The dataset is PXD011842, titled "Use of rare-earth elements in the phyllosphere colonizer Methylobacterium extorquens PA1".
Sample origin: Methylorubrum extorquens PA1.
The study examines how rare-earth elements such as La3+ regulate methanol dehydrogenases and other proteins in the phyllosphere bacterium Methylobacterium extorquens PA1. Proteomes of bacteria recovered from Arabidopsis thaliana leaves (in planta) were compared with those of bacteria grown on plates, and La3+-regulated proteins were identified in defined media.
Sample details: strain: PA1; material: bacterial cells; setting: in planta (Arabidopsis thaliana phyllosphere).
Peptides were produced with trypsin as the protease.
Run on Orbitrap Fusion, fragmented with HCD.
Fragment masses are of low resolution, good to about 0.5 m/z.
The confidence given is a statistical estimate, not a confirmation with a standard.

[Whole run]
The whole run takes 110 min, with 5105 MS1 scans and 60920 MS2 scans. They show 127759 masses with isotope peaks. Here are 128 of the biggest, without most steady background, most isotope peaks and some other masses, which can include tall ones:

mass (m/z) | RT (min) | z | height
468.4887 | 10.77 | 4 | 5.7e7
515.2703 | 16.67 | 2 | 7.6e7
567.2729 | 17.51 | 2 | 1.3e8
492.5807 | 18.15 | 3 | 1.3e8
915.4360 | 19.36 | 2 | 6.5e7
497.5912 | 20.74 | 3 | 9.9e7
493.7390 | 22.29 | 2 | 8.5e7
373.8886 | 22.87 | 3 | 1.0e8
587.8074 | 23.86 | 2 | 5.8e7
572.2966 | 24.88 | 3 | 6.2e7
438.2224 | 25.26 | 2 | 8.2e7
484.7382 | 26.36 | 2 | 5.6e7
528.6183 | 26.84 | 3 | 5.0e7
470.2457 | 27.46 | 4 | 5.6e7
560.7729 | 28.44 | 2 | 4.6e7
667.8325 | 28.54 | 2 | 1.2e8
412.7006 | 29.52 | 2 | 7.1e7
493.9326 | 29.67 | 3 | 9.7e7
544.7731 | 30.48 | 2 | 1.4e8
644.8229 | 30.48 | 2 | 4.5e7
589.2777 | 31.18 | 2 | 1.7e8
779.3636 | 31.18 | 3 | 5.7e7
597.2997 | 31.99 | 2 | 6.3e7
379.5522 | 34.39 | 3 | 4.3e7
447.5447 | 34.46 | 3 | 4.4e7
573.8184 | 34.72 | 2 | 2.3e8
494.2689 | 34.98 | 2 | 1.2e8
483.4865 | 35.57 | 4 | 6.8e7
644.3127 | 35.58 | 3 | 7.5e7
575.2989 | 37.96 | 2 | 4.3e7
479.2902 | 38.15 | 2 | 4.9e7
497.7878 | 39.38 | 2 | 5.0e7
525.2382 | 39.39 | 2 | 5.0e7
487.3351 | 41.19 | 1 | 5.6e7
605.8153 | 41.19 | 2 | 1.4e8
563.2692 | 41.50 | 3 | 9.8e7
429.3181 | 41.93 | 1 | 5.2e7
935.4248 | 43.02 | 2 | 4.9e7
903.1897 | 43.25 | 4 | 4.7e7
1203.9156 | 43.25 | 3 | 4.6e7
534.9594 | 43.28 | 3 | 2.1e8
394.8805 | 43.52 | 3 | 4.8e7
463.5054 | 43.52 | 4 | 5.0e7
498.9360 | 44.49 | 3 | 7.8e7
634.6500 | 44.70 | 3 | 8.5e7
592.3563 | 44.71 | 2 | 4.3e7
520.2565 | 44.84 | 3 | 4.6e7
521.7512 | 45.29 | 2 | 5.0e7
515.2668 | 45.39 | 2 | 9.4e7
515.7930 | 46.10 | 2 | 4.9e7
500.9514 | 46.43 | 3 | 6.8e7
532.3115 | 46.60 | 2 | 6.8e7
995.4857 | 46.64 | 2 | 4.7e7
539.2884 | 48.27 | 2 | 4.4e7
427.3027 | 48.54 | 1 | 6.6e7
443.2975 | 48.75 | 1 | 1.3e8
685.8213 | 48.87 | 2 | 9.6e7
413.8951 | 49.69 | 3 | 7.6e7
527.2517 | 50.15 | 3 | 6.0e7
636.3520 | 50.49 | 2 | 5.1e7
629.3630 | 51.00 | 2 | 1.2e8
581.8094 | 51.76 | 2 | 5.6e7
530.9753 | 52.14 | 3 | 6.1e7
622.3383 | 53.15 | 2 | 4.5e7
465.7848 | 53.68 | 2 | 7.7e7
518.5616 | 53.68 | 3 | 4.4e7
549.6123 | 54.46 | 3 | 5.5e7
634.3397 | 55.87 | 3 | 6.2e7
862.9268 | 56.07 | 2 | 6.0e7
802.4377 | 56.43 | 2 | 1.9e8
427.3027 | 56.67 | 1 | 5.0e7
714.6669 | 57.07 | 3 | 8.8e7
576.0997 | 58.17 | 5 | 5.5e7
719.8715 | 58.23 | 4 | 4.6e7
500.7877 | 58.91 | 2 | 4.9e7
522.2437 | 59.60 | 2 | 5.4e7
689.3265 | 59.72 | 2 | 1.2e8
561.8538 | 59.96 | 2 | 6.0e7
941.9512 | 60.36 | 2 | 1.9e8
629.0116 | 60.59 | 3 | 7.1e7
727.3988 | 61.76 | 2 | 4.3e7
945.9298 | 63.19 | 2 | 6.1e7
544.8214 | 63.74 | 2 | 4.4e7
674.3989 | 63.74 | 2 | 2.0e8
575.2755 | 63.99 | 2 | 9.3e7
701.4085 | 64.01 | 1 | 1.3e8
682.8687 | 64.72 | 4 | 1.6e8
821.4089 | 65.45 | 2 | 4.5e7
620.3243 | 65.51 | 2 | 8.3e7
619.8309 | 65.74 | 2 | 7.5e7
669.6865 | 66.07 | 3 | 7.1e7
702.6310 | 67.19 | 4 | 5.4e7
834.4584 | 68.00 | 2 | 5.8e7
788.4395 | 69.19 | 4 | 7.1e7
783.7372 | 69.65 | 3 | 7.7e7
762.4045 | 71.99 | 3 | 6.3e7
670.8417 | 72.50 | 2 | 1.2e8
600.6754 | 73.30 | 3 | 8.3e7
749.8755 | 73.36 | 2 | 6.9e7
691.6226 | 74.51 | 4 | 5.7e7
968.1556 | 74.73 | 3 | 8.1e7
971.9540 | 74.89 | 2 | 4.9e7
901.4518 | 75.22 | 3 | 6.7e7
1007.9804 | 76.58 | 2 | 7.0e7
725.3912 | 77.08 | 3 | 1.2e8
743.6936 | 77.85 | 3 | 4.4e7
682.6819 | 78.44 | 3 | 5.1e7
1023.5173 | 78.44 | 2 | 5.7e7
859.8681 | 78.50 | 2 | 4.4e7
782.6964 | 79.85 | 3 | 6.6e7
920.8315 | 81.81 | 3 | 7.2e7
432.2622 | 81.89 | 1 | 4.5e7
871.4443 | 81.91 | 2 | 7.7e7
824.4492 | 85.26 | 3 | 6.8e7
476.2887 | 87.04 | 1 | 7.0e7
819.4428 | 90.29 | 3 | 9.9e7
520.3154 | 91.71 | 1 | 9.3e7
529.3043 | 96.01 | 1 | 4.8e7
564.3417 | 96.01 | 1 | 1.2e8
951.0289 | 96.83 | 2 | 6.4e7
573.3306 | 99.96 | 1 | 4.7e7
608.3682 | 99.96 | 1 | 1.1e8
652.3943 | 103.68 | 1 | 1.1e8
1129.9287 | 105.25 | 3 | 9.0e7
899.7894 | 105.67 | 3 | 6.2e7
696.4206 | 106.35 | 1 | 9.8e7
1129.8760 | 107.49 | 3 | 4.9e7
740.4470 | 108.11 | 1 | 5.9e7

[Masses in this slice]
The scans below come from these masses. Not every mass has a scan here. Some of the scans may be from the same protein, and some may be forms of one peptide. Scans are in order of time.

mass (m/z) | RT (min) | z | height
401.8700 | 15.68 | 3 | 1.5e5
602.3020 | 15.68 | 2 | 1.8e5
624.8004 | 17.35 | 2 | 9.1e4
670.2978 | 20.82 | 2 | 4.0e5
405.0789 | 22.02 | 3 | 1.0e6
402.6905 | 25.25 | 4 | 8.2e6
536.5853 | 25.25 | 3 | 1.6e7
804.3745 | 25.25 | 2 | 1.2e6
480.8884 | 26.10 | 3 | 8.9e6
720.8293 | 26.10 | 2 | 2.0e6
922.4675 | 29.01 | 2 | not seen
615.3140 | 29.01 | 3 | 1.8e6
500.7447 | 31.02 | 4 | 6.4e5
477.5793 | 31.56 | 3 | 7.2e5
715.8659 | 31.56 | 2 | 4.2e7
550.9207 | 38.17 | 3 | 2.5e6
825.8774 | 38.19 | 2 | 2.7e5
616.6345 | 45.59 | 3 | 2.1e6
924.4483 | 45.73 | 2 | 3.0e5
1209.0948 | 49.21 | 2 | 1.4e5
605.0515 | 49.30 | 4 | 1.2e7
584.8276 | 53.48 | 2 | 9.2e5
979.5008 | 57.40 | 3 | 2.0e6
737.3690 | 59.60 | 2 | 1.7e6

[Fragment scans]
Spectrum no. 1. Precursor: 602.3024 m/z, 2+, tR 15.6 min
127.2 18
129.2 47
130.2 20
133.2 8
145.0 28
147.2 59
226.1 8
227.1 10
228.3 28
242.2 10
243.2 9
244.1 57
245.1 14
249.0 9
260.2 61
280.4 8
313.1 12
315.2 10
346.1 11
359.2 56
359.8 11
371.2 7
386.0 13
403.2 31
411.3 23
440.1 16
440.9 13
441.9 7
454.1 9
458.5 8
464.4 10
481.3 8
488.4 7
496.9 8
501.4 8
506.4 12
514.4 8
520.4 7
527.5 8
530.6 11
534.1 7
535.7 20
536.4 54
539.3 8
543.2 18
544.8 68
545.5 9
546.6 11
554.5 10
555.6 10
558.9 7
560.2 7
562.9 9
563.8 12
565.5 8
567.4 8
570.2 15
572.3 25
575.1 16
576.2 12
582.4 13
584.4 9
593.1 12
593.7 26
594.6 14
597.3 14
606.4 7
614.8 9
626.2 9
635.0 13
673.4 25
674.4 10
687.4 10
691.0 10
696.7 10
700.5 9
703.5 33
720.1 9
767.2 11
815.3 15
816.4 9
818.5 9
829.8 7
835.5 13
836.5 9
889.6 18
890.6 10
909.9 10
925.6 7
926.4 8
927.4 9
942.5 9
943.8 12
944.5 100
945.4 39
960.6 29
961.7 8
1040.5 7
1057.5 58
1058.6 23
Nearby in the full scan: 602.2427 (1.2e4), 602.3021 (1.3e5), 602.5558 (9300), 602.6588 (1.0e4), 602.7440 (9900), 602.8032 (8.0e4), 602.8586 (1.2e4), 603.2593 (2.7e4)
Annotation: 147.2 [y1 +K], 260.2 [y2 +L], 703.5 [y6], 818.5 [y7 +D], 889.6 [y8 +A], 960.6 [y9 +A], 544.8 [y10^2+ +Q], 244.1 [b2 +DQ], 315.2 [b3 +A], 815.3 [b8], 944.5 [b9 +E], 1057.5 [b10 +L], 129.2 [y1-H2O], 242.2 [y2-H2O], 942.5 [y9-H2O], 226.1 [b2-H2O], 227.1 [b2-NH3], 926.4 [b9-H2O], 927.4 [b9-NH3], 1040.5 [b10-NH3], 816.4 [b8 isotope], 890.6 [y8 isotope], 945.4 [b9 isotope], 961.7 [y9 isotope], 1058.6 [b10 isotope]
Proposed sequence: DQAADRASELK
Conf.: 0.99
From: DUF883 family protein (KEC54_08950, A0AAX3WJ93, Methylorubrum extorquens)

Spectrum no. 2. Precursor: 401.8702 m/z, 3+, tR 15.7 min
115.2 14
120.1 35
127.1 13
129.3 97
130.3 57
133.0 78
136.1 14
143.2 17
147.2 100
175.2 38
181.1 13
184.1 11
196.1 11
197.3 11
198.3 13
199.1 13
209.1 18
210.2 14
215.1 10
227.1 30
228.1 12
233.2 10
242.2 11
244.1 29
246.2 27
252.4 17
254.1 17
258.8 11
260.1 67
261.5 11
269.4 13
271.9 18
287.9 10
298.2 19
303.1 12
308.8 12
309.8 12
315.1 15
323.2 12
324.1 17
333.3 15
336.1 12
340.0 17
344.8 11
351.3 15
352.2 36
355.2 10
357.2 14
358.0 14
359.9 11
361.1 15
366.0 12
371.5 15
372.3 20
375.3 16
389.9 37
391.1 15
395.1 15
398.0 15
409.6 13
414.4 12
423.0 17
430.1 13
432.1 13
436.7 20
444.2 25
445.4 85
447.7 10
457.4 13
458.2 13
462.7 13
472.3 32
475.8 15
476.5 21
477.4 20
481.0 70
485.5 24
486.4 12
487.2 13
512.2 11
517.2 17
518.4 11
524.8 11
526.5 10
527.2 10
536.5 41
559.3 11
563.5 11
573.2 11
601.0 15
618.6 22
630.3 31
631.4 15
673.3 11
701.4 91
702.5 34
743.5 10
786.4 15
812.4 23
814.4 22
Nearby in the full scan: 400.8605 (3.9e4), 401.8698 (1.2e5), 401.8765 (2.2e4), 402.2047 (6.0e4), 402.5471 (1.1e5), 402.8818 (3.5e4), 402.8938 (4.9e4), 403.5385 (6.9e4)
The same neutral mass as scan 1, in a different charge state and at about the same time. Recurring here: scan 1's b2, b3, y1 and y2.
Annotation: 147.2 [y1 +K], 260.1 [y2 +L], 352.2 [y6^2+], 445.4 [y8^2+ +AD], 481.0 [y9^2+ +A], 244.1 [b2 +DQ], 315.1 [b3 +A]
Proposed sequence: DQAADRASELK
Conf.: 0.99
From: DUF883 family protein (KEC54_08950, A0AAX3WJ93, Methylorubrum extorquens)

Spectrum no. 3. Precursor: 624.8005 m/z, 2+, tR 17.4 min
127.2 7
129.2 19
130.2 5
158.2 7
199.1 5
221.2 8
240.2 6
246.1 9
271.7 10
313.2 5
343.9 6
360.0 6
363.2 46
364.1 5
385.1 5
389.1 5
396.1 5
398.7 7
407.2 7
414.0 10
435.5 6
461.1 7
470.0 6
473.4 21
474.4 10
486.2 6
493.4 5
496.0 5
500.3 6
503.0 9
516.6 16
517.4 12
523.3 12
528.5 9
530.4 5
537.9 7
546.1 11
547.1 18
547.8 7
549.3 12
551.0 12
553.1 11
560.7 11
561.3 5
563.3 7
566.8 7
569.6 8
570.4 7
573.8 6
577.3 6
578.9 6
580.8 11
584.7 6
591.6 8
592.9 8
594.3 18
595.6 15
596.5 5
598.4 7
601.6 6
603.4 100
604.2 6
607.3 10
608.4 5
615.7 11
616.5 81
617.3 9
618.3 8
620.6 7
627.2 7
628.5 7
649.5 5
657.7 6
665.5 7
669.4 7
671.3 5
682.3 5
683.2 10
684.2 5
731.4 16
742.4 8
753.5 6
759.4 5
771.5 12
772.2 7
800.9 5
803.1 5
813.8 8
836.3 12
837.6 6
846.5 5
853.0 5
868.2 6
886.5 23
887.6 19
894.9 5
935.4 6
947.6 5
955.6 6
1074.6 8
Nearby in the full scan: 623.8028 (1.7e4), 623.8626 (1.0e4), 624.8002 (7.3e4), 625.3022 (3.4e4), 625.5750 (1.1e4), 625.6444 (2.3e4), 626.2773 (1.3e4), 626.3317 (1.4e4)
Annotation: 363.2 [y3 +STR], 549.3 [y5 +AD], 836.3 [y8 +SEA], 935.4 [y9 +V], 500.3 [b4], 771.5 [b7 +EAA], 886.5 [b8 +D], 603.4 [y6-NH3], 731.4 [y7-H2O], 396.1 [b3-NH3], 682.3 [b6-H2O], 683.2 [b6-NH3], 753.5 [b7-H2O], 955.6 [b9-H2O], 615.7 [prec-H2O^2+], 364.1 [y3 isotope], 604.2 [y6-NH3 isotope], 684.2 [b6-NH3 isotope]
Proposed sequence: [Carbamyl]-NRVSEAADSTR
Conf.: 0.70
Also possible: other (0.30)
From: DUF883 family protein (KEC54_08950, A0AAX3WJ93, Methylorubrum extorquens), if the peptide is right

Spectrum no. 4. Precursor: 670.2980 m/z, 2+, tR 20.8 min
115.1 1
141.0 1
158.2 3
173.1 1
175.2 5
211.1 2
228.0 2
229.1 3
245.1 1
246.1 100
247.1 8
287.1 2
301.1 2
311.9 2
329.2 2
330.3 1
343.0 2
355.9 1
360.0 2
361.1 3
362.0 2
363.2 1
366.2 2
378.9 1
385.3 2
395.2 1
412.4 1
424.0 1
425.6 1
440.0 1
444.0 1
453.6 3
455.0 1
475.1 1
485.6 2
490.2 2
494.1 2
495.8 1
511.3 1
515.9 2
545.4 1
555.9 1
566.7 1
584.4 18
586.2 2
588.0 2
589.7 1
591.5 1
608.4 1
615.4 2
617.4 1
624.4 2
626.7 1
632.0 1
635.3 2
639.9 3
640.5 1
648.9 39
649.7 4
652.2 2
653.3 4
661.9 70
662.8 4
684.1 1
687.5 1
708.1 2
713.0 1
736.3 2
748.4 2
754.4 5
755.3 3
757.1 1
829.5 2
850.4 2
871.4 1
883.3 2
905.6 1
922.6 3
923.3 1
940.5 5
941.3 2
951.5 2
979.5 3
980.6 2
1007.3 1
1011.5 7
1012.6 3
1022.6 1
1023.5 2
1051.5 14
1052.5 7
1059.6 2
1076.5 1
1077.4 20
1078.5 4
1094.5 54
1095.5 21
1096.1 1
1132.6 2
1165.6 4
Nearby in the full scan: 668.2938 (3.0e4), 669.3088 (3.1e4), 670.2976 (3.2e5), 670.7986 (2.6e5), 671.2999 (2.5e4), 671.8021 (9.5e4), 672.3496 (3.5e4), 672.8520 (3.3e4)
Annotation: 175.2 [y1 +R], 246.1 [y2 +A], 361.1 [y3 +D], 490.2 [y4 +E], 653.3 [y5 +Y], 754.4 [y6 +T], 940.5 [y8 +GE], 1011.5 [y9 +A], 584.4 [y10^2+ +R], 586.2 [b5], 979.5 [b8 +TYE], 1094.5 [b9 +D], 1165.6 [b10 +A], 158.2 [y1-NH3], 229.1 [y2-NH3], 635.3 [y5-H2O], 736.3 [y6-H2O], 922.6 [y8-H2O], 1077.4 [b9-NH3], 951.5 [a8], 755.3 [y6 isotope], 941.3 [y8 isotope], 980.6 [b8 isotope], 1012.6 [y9 isotope], 1078.5 [b9-NH3 isotope], 1095.5 [b9 isotope]
Proposed sequence: [Carbamyl]-ERAGETYEDAR
Conf.: 0.70
Also possible: other (0.30)
From: DUF883 family protein (KEC54_08950, A0AAX3WJ93, Methylorubrum extorquens), if the peptide is right

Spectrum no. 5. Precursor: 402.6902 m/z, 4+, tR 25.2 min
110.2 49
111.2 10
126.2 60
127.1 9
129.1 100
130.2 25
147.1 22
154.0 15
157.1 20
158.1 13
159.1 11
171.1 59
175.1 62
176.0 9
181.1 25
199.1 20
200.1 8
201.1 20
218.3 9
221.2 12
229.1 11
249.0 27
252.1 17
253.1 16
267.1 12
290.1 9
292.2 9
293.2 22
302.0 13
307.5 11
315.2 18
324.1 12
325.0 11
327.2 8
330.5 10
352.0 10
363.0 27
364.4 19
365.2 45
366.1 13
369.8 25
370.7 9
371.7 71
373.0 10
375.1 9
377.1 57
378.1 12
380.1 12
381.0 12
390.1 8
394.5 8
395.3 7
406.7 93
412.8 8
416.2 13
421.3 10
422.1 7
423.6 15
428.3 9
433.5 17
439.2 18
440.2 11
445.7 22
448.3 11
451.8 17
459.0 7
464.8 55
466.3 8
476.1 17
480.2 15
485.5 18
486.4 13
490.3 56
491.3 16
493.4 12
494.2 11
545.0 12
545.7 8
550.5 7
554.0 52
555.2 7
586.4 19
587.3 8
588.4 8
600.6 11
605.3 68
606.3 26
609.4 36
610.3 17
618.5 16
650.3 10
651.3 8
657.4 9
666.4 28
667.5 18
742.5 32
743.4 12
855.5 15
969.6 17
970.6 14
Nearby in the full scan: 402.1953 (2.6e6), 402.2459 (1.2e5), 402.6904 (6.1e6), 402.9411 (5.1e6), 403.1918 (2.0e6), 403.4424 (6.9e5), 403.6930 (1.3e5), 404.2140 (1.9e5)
Annotation: 175.1 [y1 +R], 290.1 [y2 +D], 377.1 [y3 +S], 490.3 [y4 +I], 605.3 [y5 +D], 742.5 [y6 +H], 371.7 [y6^2+], 855.5 [y7 +L], 428.3 [y7^2+], 485.5 [y8^2+ +N], 554.0 [y9^2+ +H], 618.5 [y10^2+ +E], 464.8 [y12^3+ +GV], 157.1 [y1-H2O], 110.2 [immonium H], 378.1 [y3 isotope], 491.3 [y4 isotope], 606.3 [y5 isotope], 743.4 [y6 isotope]
Proposed sequence: ESGVEHNLHDISDR
Conf.: 0.99
From: DUF883 family protein (KEC54_08950, A0AAX3WJ93, Methylorubrum extorquens)

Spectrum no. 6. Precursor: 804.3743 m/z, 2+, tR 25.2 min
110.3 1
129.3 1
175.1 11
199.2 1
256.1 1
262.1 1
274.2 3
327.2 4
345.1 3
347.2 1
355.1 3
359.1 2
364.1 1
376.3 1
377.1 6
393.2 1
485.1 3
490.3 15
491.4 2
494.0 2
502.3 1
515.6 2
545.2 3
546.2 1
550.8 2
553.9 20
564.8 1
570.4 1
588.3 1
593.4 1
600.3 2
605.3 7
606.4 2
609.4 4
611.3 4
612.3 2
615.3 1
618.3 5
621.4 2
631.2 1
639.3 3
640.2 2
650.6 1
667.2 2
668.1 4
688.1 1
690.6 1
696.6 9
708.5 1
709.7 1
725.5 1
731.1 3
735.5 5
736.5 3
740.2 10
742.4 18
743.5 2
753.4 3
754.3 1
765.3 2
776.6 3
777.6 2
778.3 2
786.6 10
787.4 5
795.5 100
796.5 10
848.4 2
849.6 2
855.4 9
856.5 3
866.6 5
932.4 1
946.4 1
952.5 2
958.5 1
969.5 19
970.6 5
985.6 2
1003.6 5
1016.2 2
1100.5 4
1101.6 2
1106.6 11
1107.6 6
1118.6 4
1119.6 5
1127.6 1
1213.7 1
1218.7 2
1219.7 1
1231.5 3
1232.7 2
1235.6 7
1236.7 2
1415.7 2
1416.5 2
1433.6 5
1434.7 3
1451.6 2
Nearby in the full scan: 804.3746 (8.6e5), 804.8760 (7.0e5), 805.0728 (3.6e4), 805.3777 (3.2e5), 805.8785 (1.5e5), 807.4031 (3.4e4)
Same neutral mass as scan 5, at another charge and at about the same time. Shared peaks include scan 5's y1, y4, y5, y6, y7, y9^2+ and y10^2+.
Annotation: 175.1 [y1 +R], 490.3 [y4 +ISD], 605.3 [y5 +D], 742.4 [y6 +H], 855.4 [y7 +L], 969.5 [y8 +N], 1106.6 [y9 +H], 553.9 [y9^2+], 1235.6 [y10 +E], 618.3 [y10^2+], 696.6 [y12^2+ +GV], 740.2 [y13^2+ +S], 274.2 [b3 +ESG], 639.3 [b6 +VEH], 753.4 [b7 +N], 866.6 [b8 +L], 1003.6 [b9 +H], 1118.6 [b10 +D], 1231.5 [b11 +I], 1433.6 [b13 +SD], 621.4 [b6-H2O], 735.5 [b7-H2O], 848.4 [b8-H2O], 985.6 [b9-H2O], 1100.5 [b10-H2O], 1415.7 [b13-H2O], 345.1 [a4], 611.3 [a6], 795.5 [prec-H2O^2+], 491.4 [y4 isotope], 606.4 [y5 isotope], 743.5 [y6 isotope], 754.3 [b7 isotope], 856.5 [y7 isotope], 970.6 [y8 isotope], 1107.6 [y9 isotope], 1232.7 [b11 isotope], 1236.7 [y10 isotope], 1434.7 [b13 isotope]
Proposed sequence: ESGVEHNLHDISDR
Conf.: 0.99
From: DUF883 family protein (KEC54_08950, A0AAX3WJ93, Methylorubrum extorquens)

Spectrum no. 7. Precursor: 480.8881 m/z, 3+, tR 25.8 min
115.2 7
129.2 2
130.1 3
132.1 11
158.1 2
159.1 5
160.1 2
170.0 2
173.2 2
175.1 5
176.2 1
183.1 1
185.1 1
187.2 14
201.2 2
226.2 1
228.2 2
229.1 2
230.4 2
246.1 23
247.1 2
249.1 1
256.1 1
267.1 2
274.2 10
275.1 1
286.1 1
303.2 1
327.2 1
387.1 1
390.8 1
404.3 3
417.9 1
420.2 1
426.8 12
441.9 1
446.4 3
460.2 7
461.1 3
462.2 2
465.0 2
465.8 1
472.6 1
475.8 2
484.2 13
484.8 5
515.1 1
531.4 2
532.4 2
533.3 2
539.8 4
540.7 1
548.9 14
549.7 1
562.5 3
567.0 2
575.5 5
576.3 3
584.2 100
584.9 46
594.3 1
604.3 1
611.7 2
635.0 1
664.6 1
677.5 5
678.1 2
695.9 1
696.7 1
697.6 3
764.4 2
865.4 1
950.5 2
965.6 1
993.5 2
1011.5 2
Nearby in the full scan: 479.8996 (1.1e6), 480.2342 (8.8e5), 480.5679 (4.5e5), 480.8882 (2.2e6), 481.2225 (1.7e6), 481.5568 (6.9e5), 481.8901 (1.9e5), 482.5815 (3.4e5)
Annotation: 175.1 [y1 +R], 404.3 [y3 +TQ], 267.1 [y4^2+ +E], 426.8 [y6^2+ +RY], 484.2 [y7^2+ +D], 548.9 [y8^2+ +E], 584.2 [y9^2+ +A], 677.5 [y10^2+ +W], 274.2 [b2 +SW], 158.1 [y1-NH3], 950.5 [y7-NH3], 539.8 [y8-H2O^2+], 575.5 [y9-H2O^2+], 246.1 [a2], 159.1 [immonium W]
Proposed sequence: SWAEDRYETQR
Conf.: 0.99
From: DUF883 family protein (KEC54_08950, A0AAX3WJ93, Methylorubrum extorquens)

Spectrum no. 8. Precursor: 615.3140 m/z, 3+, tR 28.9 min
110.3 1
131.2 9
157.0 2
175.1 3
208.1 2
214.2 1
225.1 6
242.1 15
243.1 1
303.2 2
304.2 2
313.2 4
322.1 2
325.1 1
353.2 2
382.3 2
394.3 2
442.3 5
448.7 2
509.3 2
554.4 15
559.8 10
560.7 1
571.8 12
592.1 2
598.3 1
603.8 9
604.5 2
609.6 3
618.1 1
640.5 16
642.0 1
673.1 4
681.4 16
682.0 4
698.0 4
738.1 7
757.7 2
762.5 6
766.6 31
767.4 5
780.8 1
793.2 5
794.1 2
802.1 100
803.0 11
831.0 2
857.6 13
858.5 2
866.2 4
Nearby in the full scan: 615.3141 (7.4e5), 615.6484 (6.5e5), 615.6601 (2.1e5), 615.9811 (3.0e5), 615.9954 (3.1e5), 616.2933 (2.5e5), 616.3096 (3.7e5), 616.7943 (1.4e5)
Annotation: 175.1 [y1 +R], 559.8 [y10^2+], 681.4 [y12^2+ +QD], 738.1 [y13^2+ +L], 766.6 [y14^2+ +G], 802.1 [y15^2+ +A], 866.2 [y16^2+ +Q], 242.1 [b2 +LQ], 313.2 [b3 +A], 571.8 [y16-H2O^3+], 225.1 [b2-NH3], 353.2 [b4-NH3], 698.0 [b13-H2O^2+], 762.5 [b14-H2O^2+], 609.6 [prec-H2O^3+]
Proposed sequence: LQAGLQDTTEQAREGAR
Conf.: 0.99
From: DUF883 family protein (KEC54_08950, A0AAX3WJ93, Methylorubrum extorquens)

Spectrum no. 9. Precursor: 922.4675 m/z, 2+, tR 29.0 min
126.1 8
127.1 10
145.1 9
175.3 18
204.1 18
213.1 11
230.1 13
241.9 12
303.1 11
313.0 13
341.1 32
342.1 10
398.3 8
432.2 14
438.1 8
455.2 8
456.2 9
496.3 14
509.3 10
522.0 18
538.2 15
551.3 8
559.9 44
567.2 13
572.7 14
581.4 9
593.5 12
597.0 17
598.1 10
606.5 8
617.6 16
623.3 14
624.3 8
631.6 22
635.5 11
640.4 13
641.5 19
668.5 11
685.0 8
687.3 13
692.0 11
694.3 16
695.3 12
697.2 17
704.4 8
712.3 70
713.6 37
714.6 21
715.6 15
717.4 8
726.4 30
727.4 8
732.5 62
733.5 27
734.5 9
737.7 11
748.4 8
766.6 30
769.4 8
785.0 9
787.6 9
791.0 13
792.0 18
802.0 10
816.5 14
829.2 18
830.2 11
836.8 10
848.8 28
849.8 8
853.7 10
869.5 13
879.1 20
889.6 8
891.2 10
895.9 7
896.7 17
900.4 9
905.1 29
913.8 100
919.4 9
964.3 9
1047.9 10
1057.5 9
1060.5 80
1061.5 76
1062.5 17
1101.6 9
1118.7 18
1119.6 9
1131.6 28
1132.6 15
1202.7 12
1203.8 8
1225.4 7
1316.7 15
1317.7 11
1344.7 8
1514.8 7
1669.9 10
Same neutral mass as scan 8, in a different charge state and at about the same time. The peaks in common include scan 8's b3, y1, y10^2+, y14^2+ and y15^2+.
Annotation: 175.3 [y1 +R], 303.1 [y3 +GA], 432.2 [y4 +E], 787.6 [y7 +QAR], 1118.7 [y10 +TTE], 559.9 [y10^2+], 617.6 [y11^2+ +D], 766.6 [y14^2+ +GLQ], 802.0 [y15^2+ +A], 313.0 [b3 +LQA], 726.4 [b7], 1057.5 [b10 +TTE], 1669.9 [b16], 641.5 [y6-H2O], 1344.7 [y12-NH3], 1514.8 [y14-NH3], 593.5 [b6-H2O], 455.2 [a5], 913.8 [prec-H2O^2+], 727.4 [b7 isotope], 1119.6 [y10 isotope]
Proposed sequence: LQAGLQDTTEQAREGAR
Conf.: 0.99
From: DUF883 family protein (KEC54_08950, A0AAX3WJ93, Methylorubrum extorquens)

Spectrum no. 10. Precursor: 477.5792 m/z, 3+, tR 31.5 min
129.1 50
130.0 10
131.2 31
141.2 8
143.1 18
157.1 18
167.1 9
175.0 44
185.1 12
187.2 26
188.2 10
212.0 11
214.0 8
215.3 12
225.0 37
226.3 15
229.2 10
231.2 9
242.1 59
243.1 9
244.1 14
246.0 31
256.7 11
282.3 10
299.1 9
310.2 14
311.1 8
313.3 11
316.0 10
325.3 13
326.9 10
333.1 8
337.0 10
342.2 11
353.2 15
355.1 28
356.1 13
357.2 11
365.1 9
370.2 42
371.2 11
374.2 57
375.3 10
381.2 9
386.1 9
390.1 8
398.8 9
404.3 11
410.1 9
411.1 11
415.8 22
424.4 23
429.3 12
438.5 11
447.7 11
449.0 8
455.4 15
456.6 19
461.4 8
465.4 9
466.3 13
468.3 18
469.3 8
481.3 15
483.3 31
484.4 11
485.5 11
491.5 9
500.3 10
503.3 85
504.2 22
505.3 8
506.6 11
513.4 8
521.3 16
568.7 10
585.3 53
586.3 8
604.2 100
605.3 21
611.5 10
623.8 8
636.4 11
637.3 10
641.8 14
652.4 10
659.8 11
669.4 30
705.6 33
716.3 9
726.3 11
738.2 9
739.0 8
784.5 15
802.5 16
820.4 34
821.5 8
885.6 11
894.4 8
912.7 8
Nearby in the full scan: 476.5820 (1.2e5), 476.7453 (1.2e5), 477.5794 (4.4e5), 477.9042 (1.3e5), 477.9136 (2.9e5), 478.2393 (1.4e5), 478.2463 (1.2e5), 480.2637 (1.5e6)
Compared with scan 8, this peptide measures about 413.20 Da lighter. The peaks in common include scan 8's b2, b3 and y1.
Annotation: 175.0 [y1 +R], 246.0 [y2 +A], 374.2 [y3 +Q], 503.3 [y4 +E], 604.2 [y5 +T], 820.4 [y7 +DT], 242.1 [b2 +LQ], 313.3 [b3 +A], 370.2 [b4 +G], 483.3 [b5 +L], 726.3 [b7 +QD], 157.1 [y1-H2O or b3^2+], 353.2 [y6^2+ or b4-NH3], 371.2 [b4 isotope], 375.3 [y3 isotope], 484.4 [b5 isotope], 504.2 [y4 isotope], 605.3 [y5 isotope], 821.5 [y7 isotope]
Proposed sequence: LQAGLQDTTEQAR
Conf.: 0.99
From: DUF883 family protein (KEC54_08950, A0AAX3WJ93, Methylorubrum extorquens)

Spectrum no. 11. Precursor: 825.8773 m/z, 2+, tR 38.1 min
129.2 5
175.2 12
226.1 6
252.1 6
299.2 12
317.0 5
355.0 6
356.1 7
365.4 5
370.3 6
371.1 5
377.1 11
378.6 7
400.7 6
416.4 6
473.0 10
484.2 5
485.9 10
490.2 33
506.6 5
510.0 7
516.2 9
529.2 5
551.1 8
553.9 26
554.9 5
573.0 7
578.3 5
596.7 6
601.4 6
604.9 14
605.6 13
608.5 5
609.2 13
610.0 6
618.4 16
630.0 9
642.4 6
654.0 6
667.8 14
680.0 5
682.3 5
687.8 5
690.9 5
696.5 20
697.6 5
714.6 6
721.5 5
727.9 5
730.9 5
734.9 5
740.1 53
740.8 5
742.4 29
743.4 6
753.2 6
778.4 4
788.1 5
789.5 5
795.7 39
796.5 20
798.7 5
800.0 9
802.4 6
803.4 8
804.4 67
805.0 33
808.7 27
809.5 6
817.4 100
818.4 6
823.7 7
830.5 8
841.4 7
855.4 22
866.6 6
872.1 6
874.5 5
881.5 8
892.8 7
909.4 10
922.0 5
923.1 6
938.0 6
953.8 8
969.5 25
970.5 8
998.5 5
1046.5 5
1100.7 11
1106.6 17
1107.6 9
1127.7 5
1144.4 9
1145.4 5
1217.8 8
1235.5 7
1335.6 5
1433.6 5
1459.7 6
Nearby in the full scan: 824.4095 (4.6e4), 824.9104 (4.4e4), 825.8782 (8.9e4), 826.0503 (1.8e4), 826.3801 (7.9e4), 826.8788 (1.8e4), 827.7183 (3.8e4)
Relative to scan 6, this peptide measures about 43.01 Da heavier. The peaks in common include that scan's y7, y8, y9, y9^2+, y10, y10^2+, y12^2+ and y13^2+. Moved by the same mass: that scan's b6 to 682.3, b8 to 909.4, b9 to 1046.5.
Annotation: 175.2 [y1 +R], 377.1 [y3 +SD], 490.2 [y4 +I], 605.6 [y5 +D], 742.4 [y6 +H], 855.4 [y7 +L], 969.5 [y8 +N], 1106.6 [y9 +H], 553.9 [y9^2+], 1235.5 [y10 +E], 618.4 [y10^2+], 667.8 [y11^2+ +V], 696.5 [y12^2+ +G], 740.1 [y13^2+ +S], 416.4 [b4], 682.3 [b6 +EH], 909.4 [b8 +NL], 1046.5 [b9 +H], 299.2 [b3-H2O], 778.4 [b7-H2O], 1459.7 [b13-NH3], 881.5 [a8], 743.4 [y6 isotope], 970.5 [y8 isotope], 1107.6 [y9 isotope]
Proposed sequence: [Carbamyl]-ESGVEHNLHDISDR
Conf.: 0.85
Also possible: other (0.15)
From: DUF883 family protein (KEC54_08950, A0AAX3WJ93, Methylorubrum extorquens)

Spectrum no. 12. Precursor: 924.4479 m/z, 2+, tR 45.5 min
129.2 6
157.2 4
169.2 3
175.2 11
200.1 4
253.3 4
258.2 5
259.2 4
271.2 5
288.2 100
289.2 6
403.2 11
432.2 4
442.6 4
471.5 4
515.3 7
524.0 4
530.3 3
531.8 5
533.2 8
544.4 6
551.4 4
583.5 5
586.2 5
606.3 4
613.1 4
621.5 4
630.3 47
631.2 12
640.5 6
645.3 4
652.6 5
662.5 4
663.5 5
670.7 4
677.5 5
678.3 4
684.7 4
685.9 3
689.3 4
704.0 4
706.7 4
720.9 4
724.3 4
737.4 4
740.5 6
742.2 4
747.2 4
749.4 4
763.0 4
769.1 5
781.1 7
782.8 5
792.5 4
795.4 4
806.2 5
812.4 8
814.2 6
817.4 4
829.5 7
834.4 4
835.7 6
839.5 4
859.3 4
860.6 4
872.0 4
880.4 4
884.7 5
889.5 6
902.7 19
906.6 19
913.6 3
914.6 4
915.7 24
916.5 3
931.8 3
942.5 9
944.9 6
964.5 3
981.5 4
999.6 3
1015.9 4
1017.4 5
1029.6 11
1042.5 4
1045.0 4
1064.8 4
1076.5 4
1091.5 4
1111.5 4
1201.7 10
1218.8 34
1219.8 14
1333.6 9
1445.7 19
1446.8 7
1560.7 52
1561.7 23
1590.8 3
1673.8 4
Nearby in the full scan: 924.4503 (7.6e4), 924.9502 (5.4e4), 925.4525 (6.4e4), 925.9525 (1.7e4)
Annotation: 175.2 [y1 +R], 288.2 [y2 +L], 403.2 [y3 +D], 906.6 [y8], 1218.8 [y11 +QAL], 1333.6 [y12 +D], 1590.8 [y14 +QE], 258.2 [b2 +TR], 515.3 [b4 +QE], 630.3 [b5 +D], 829.5 [b7 +QA], 942.5 [b8 +L], 999.6 [b9 +G], 1445.7 [b13], 1560.7 [b14 +D], 1673.8 [b15 +L], 157.2 [y1-H2O], 271.2 [y2-NH3], 889.5 [y8-NH3], 1201.7 [y11-NH3], 812.4 [b7-NH3], 981.5 [b9-H2O], 915.7 [prec-H2O^2+], 631.2 [b5 isotope], 1219.8 [y11 isotope], 1446.8 [b13 isotope], 1561.7 [b14 isotope]
Proposed sequence: TRQEDQALGPYADDLR
Conf.: 0.99
From: DUF883 family protein (KEC54_08950, A0AAX3WJ93, Methylorubrum extorquens)

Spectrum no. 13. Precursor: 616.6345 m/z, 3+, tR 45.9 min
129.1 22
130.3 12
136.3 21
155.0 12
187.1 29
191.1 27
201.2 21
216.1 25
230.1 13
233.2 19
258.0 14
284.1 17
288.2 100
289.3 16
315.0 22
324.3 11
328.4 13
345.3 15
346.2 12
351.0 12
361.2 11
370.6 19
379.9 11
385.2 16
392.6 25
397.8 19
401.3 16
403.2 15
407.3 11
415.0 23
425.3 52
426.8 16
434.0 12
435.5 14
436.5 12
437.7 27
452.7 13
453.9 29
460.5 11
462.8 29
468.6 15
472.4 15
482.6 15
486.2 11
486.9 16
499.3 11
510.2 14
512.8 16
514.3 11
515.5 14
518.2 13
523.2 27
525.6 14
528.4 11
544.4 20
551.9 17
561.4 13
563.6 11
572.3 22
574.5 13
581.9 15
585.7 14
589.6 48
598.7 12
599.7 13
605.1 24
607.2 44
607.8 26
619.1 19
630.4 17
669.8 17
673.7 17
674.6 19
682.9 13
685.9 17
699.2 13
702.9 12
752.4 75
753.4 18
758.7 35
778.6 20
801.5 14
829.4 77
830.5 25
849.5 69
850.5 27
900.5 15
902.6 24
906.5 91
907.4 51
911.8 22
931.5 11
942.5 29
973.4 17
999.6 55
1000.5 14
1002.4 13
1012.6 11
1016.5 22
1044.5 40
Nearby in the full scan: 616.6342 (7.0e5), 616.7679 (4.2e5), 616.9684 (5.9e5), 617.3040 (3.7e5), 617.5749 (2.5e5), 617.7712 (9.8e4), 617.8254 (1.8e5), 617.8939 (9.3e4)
Same neutral mass as scan 12, at another charge and at about the same time. The peaks in common include that scan's b7, b8, b9, y2, y3 and y8.
Annotation: 288.2 [y2 +LR], 403.2 [y3 +D], 518.2 [y4 +D], 752.4 [y6 +YA], 849.5 [y7 +P], 425.3 [y7^2+], 906.5 [y8 +G], 453.9 [y8^2+], 379.9 [b6^2+], 829.4 [b7 +A], 942.5 [b8 +L], 999.6 [b9 +G], 385.2 [y3-H2O], 572.3 [y5-NH3], 630.4 [b11^2+ or b5], 753.4 [y6 isotope], 830.5 [b7 isotope], 850.5 [y7 isotope], 907.4 [y8 isotope], 1000.5 [b9 isotope]
Proposed sequence: TRQEDQALGPYADDLR
Conf.: 0.99
From: DUF883 family protein (KEC54_08950, A0AAX3WJ93, Methylorubrum extorquens)

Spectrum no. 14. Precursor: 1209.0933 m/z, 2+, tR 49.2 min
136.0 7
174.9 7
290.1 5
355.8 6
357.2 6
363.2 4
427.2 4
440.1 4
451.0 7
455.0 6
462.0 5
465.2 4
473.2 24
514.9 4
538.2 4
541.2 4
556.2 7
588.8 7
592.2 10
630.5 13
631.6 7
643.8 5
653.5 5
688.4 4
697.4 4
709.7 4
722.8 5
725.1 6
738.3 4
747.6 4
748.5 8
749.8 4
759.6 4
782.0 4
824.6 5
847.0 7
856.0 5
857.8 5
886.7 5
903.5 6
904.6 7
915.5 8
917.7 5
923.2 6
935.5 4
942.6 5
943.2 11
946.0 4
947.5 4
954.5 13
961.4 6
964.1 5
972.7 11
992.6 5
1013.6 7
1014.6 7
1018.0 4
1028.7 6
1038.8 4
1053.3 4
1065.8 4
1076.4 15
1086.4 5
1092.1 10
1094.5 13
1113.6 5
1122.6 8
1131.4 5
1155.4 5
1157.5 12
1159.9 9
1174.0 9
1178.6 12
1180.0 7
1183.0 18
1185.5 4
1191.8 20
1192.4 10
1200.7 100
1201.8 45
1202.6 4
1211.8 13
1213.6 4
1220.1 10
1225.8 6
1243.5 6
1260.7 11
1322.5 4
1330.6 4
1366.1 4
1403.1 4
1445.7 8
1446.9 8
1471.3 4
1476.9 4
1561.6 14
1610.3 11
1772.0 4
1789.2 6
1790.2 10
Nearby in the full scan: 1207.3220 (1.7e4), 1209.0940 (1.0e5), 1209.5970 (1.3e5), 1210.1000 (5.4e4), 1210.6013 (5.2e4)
Relative to scan 13, the neutral mass is about 569.29 Da heavier. Shared peaks include that scan's b8. Shifted by that mass: that scan's y2 to 857.8 (y7 here), y3 to 972.7 (y8 here).
Annotation: 473.2 [y4], 857.8 [y7 +LRD], 972.7 [y8 +D], 630.5 [b5], 942.6 [b8 +QAL], 1445.7 [b13], 915.5 [b16^2+ +DLR], 954.5 [y8-H2O], 943.2 [y17-H2O^2+], 1446.9 [b13 isotope]
Proposed sequence: TRQEDQALGPYADDLRDQGIR
Conf.: 0.95
From: DUF883 family protein (KEC54_08950, A0AAX3WJ93, Methylorubrum extorquens)

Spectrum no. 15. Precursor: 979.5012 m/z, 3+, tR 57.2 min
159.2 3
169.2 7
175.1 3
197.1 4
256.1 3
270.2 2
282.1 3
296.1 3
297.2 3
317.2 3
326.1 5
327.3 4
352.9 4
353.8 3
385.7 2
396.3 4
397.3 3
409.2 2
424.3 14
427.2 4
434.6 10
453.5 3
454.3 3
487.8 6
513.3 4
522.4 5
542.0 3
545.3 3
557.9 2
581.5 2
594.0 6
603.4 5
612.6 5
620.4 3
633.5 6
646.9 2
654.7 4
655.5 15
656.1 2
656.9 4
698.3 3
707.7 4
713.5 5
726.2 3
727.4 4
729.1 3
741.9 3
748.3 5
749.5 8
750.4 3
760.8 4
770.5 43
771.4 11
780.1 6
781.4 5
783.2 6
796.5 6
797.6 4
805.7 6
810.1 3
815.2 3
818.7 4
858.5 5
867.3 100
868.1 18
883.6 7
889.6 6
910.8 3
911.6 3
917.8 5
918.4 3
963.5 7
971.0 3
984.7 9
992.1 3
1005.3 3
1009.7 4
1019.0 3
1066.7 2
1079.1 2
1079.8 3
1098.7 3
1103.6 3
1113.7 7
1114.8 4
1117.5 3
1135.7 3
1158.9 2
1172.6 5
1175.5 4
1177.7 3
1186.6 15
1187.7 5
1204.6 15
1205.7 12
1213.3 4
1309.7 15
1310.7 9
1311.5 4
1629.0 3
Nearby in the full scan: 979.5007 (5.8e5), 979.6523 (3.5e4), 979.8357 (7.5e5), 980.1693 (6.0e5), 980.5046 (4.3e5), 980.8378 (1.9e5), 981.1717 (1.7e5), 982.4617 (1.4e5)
Annotation: 317.2 [y3 +AAR], 770.5 [y7], 883.6 [y8 +L], 984.7 [y9 +T], 1113.7 [y10 +E], 1309.7 [y12 +PV], 867.3 [y17^2+], 1158.9 [y23^2+], 749.5 [b7], 1103.6 [b11], 1204.6 [b12 +T], 1186.6 [b12-H2O], 655.5 [y12^2+ or y6-H2O], 771.4 [y7 isotope], 1114.8 [y10 isotope], 1205.7 [b12 isotope]
Proposed sequence: SQGPNHQGPVTTPPTGAPVETLPENIAAR
Conf.: 0.90
From: DUF883 family protein (KEC54_08950, A0AAX3WJ93, Methylorubrum extorquens)

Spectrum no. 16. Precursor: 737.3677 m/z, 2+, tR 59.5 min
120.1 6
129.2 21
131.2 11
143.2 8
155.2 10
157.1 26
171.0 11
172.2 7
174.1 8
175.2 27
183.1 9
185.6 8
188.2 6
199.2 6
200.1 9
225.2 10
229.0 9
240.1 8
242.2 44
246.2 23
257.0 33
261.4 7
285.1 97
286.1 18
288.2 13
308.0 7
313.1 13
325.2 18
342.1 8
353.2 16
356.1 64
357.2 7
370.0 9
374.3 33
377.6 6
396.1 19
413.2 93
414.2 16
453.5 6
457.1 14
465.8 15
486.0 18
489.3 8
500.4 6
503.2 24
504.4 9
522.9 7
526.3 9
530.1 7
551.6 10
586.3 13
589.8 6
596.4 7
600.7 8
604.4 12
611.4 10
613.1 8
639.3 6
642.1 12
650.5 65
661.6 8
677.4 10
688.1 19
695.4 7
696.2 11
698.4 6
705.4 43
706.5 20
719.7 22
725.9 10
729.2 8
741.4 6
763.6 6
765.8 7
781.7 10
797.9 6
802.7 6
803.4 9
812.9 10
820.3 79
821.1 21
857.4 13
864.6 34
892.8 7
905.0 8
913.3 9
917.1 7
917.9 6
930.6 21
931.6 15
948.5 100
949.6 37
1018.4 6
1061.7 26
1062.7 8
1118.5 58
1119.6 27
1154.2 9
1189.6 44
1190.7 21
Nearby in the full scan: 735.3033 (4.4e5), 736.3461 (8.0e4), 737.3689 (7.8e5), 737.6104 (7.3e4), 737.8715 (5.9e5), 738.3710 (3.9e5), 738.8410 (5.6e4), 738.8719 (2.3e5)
Compared with scan 10, this peptide measures about 43.01 Da heavier. The peaks in common include that scan's y1, y2, y3, y4, y5 and y7. Shifted by that mass: scan 10's b2 to 285.1, b3 to 356.1, b4 to 413.2, b5 to 526.3.
Annotation: 175.2 [y1 +R], 246.2 [y2 +A], 374.3 [y3 +Q], 503.2 [y4 +E], 604.4 [y5 +T], 705.4 [y6 +T], 353.2 [y6^2+], 820.3 [y7 +D], 948.5 [y8 +Q], 1061.7 [y9 +L], 1118.5 [y10 +G], 1189.6 [y11 +A], 157.1 [b1 +[Carbamyl]-L], 285.1 [b2 +Q], 356.1 [b3 +A], 413.2 [b4 +G], 526.3 [b5 +L], 803.4 [y7-NH3], 396.1 [b4-NH3], 129.2 [a1], 741.4 [a7], 586.3 [y5-H2O or y11-H2O^2+], 414.2 [b4 isotope], 504.4 [y4 isotope], 706.5 [y6 isotope], 821.1 [y7 isotope], 949.6 [y8 isotope], 1062.7 [y9 isotope], 1119.6 [y10 isotope], 1190.7 [y11 isotope]
Proposed sequence: [Carbamyl]-LQAGLQDTTEQAR
Conf.: 0.90
From: DUF883 family protein (KEC54_08950, A0AAX3WJ93, Methylorubrum extorquens)

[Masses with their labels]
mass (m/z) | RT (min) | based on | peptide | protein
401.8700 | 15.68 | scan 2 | DQAADRASELK | DUF883 family protein (A0AAX3WJ93)
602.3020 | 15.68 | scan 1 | DQAADRASELK | DUF883 family protein (A0AAX3WJ93)
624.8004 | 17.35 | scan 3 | [Carbamyl]-NRVSEAADSTR (uncertain) | DUF883 family protein (A0AAX3WJ93), if the peptide is right
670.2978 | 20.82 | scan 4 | [Carbamyl]-ERAGETYEDAR (uncertain) | DUF883 family protein (A0AAX3WJ93), if the peptide is right
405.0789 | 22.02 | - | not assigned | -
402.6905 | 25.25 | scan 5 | ESGVEHNLHDISDR | DUF883 family protein (A0AAX3WJ93)
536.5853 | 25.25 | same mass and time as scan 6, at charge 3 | ESGVEHNLHDISDR | DUF883 family protein (A0AAX3WJ93)
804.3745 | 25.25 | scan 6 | ESGVEHNLHDISDR | DUF883 family protein (A0AAX3WJ93)
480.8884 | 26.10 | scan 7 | SWAEDRYETQR | DUF883 family protein (A0AAX3WJ93)
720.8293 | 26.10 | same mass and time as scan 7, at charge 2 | SWAEDRYETQR | DUF883 family protein (A0AAX3WJ93)
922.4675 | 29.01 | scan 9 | LQAGLQDTTEQAREGAR | DUF883 family protein (A0AAX3WJ93)
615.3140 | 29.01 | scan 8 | LQAGLQDTTEQAREGAR | DUF883 family protein (A0AAX3WJ93)
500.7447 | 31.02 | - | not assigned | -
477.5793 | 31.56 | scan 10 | LQAGLQDTTEQAR | DUF883 family protein (A0AAX3WJ93)
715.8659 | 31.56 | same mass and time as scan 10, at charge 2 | LQAGLQDTTEQAR | DUF883 family protein (A0AAX3WJ93)
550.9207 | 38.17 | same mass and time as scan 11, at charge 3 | [Carbamyl]-ESGVEHNLHDISDR | DUF883 family protein (A0AAX3WJ93)
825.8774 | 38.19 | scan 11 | [Carbamyl]-ESGVEHNLHDISDR | DUF883 family protein (A0AAX3WJ93)
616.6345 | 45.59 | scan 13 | TRQEDQALGPYADDLR | DUF883 family protein (A0AAX3WJ93)
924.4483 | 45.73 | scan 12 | TRQEDQALGPYADDLR | DUF883 family protein (A0AAX3WJ93)
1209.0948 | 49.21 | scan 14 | TRQEDQALGPYADDLRDQGIR | DUF883 family protein (A0AAX3WJ93)
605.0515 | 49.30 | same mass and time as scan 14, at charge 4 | TRQEDQALGPYADDLRDQGIR | DUF883 family protein (A0AAX3WJ93)
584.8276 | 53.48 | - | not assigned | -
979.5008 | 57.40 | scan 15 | SQGPNHQGPVTTPPTGAPVETLPENIAAR | DUF883 family protein (A0AAX3WJ93)
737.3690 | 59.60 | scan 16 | [Carbamyl]-LQAGLQDTTEQAR | DUF883 family protein (A0AAX3WJ93)

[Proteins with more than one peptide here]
- Scans 1, 2, 5, 6, 7, 8, 9, 10, 11, 12, 13, 14, 15 and 16: 8 peptides of DUF883 family protein (KEC54_08950, A0AAX3WJ93, Methylorubrum extorquens). These scans cover residues 2-30, 36-49, 61-77, 81-91, 125-135 and 185-205 of its 282 residues. Scans 3 and 4 may belong here too.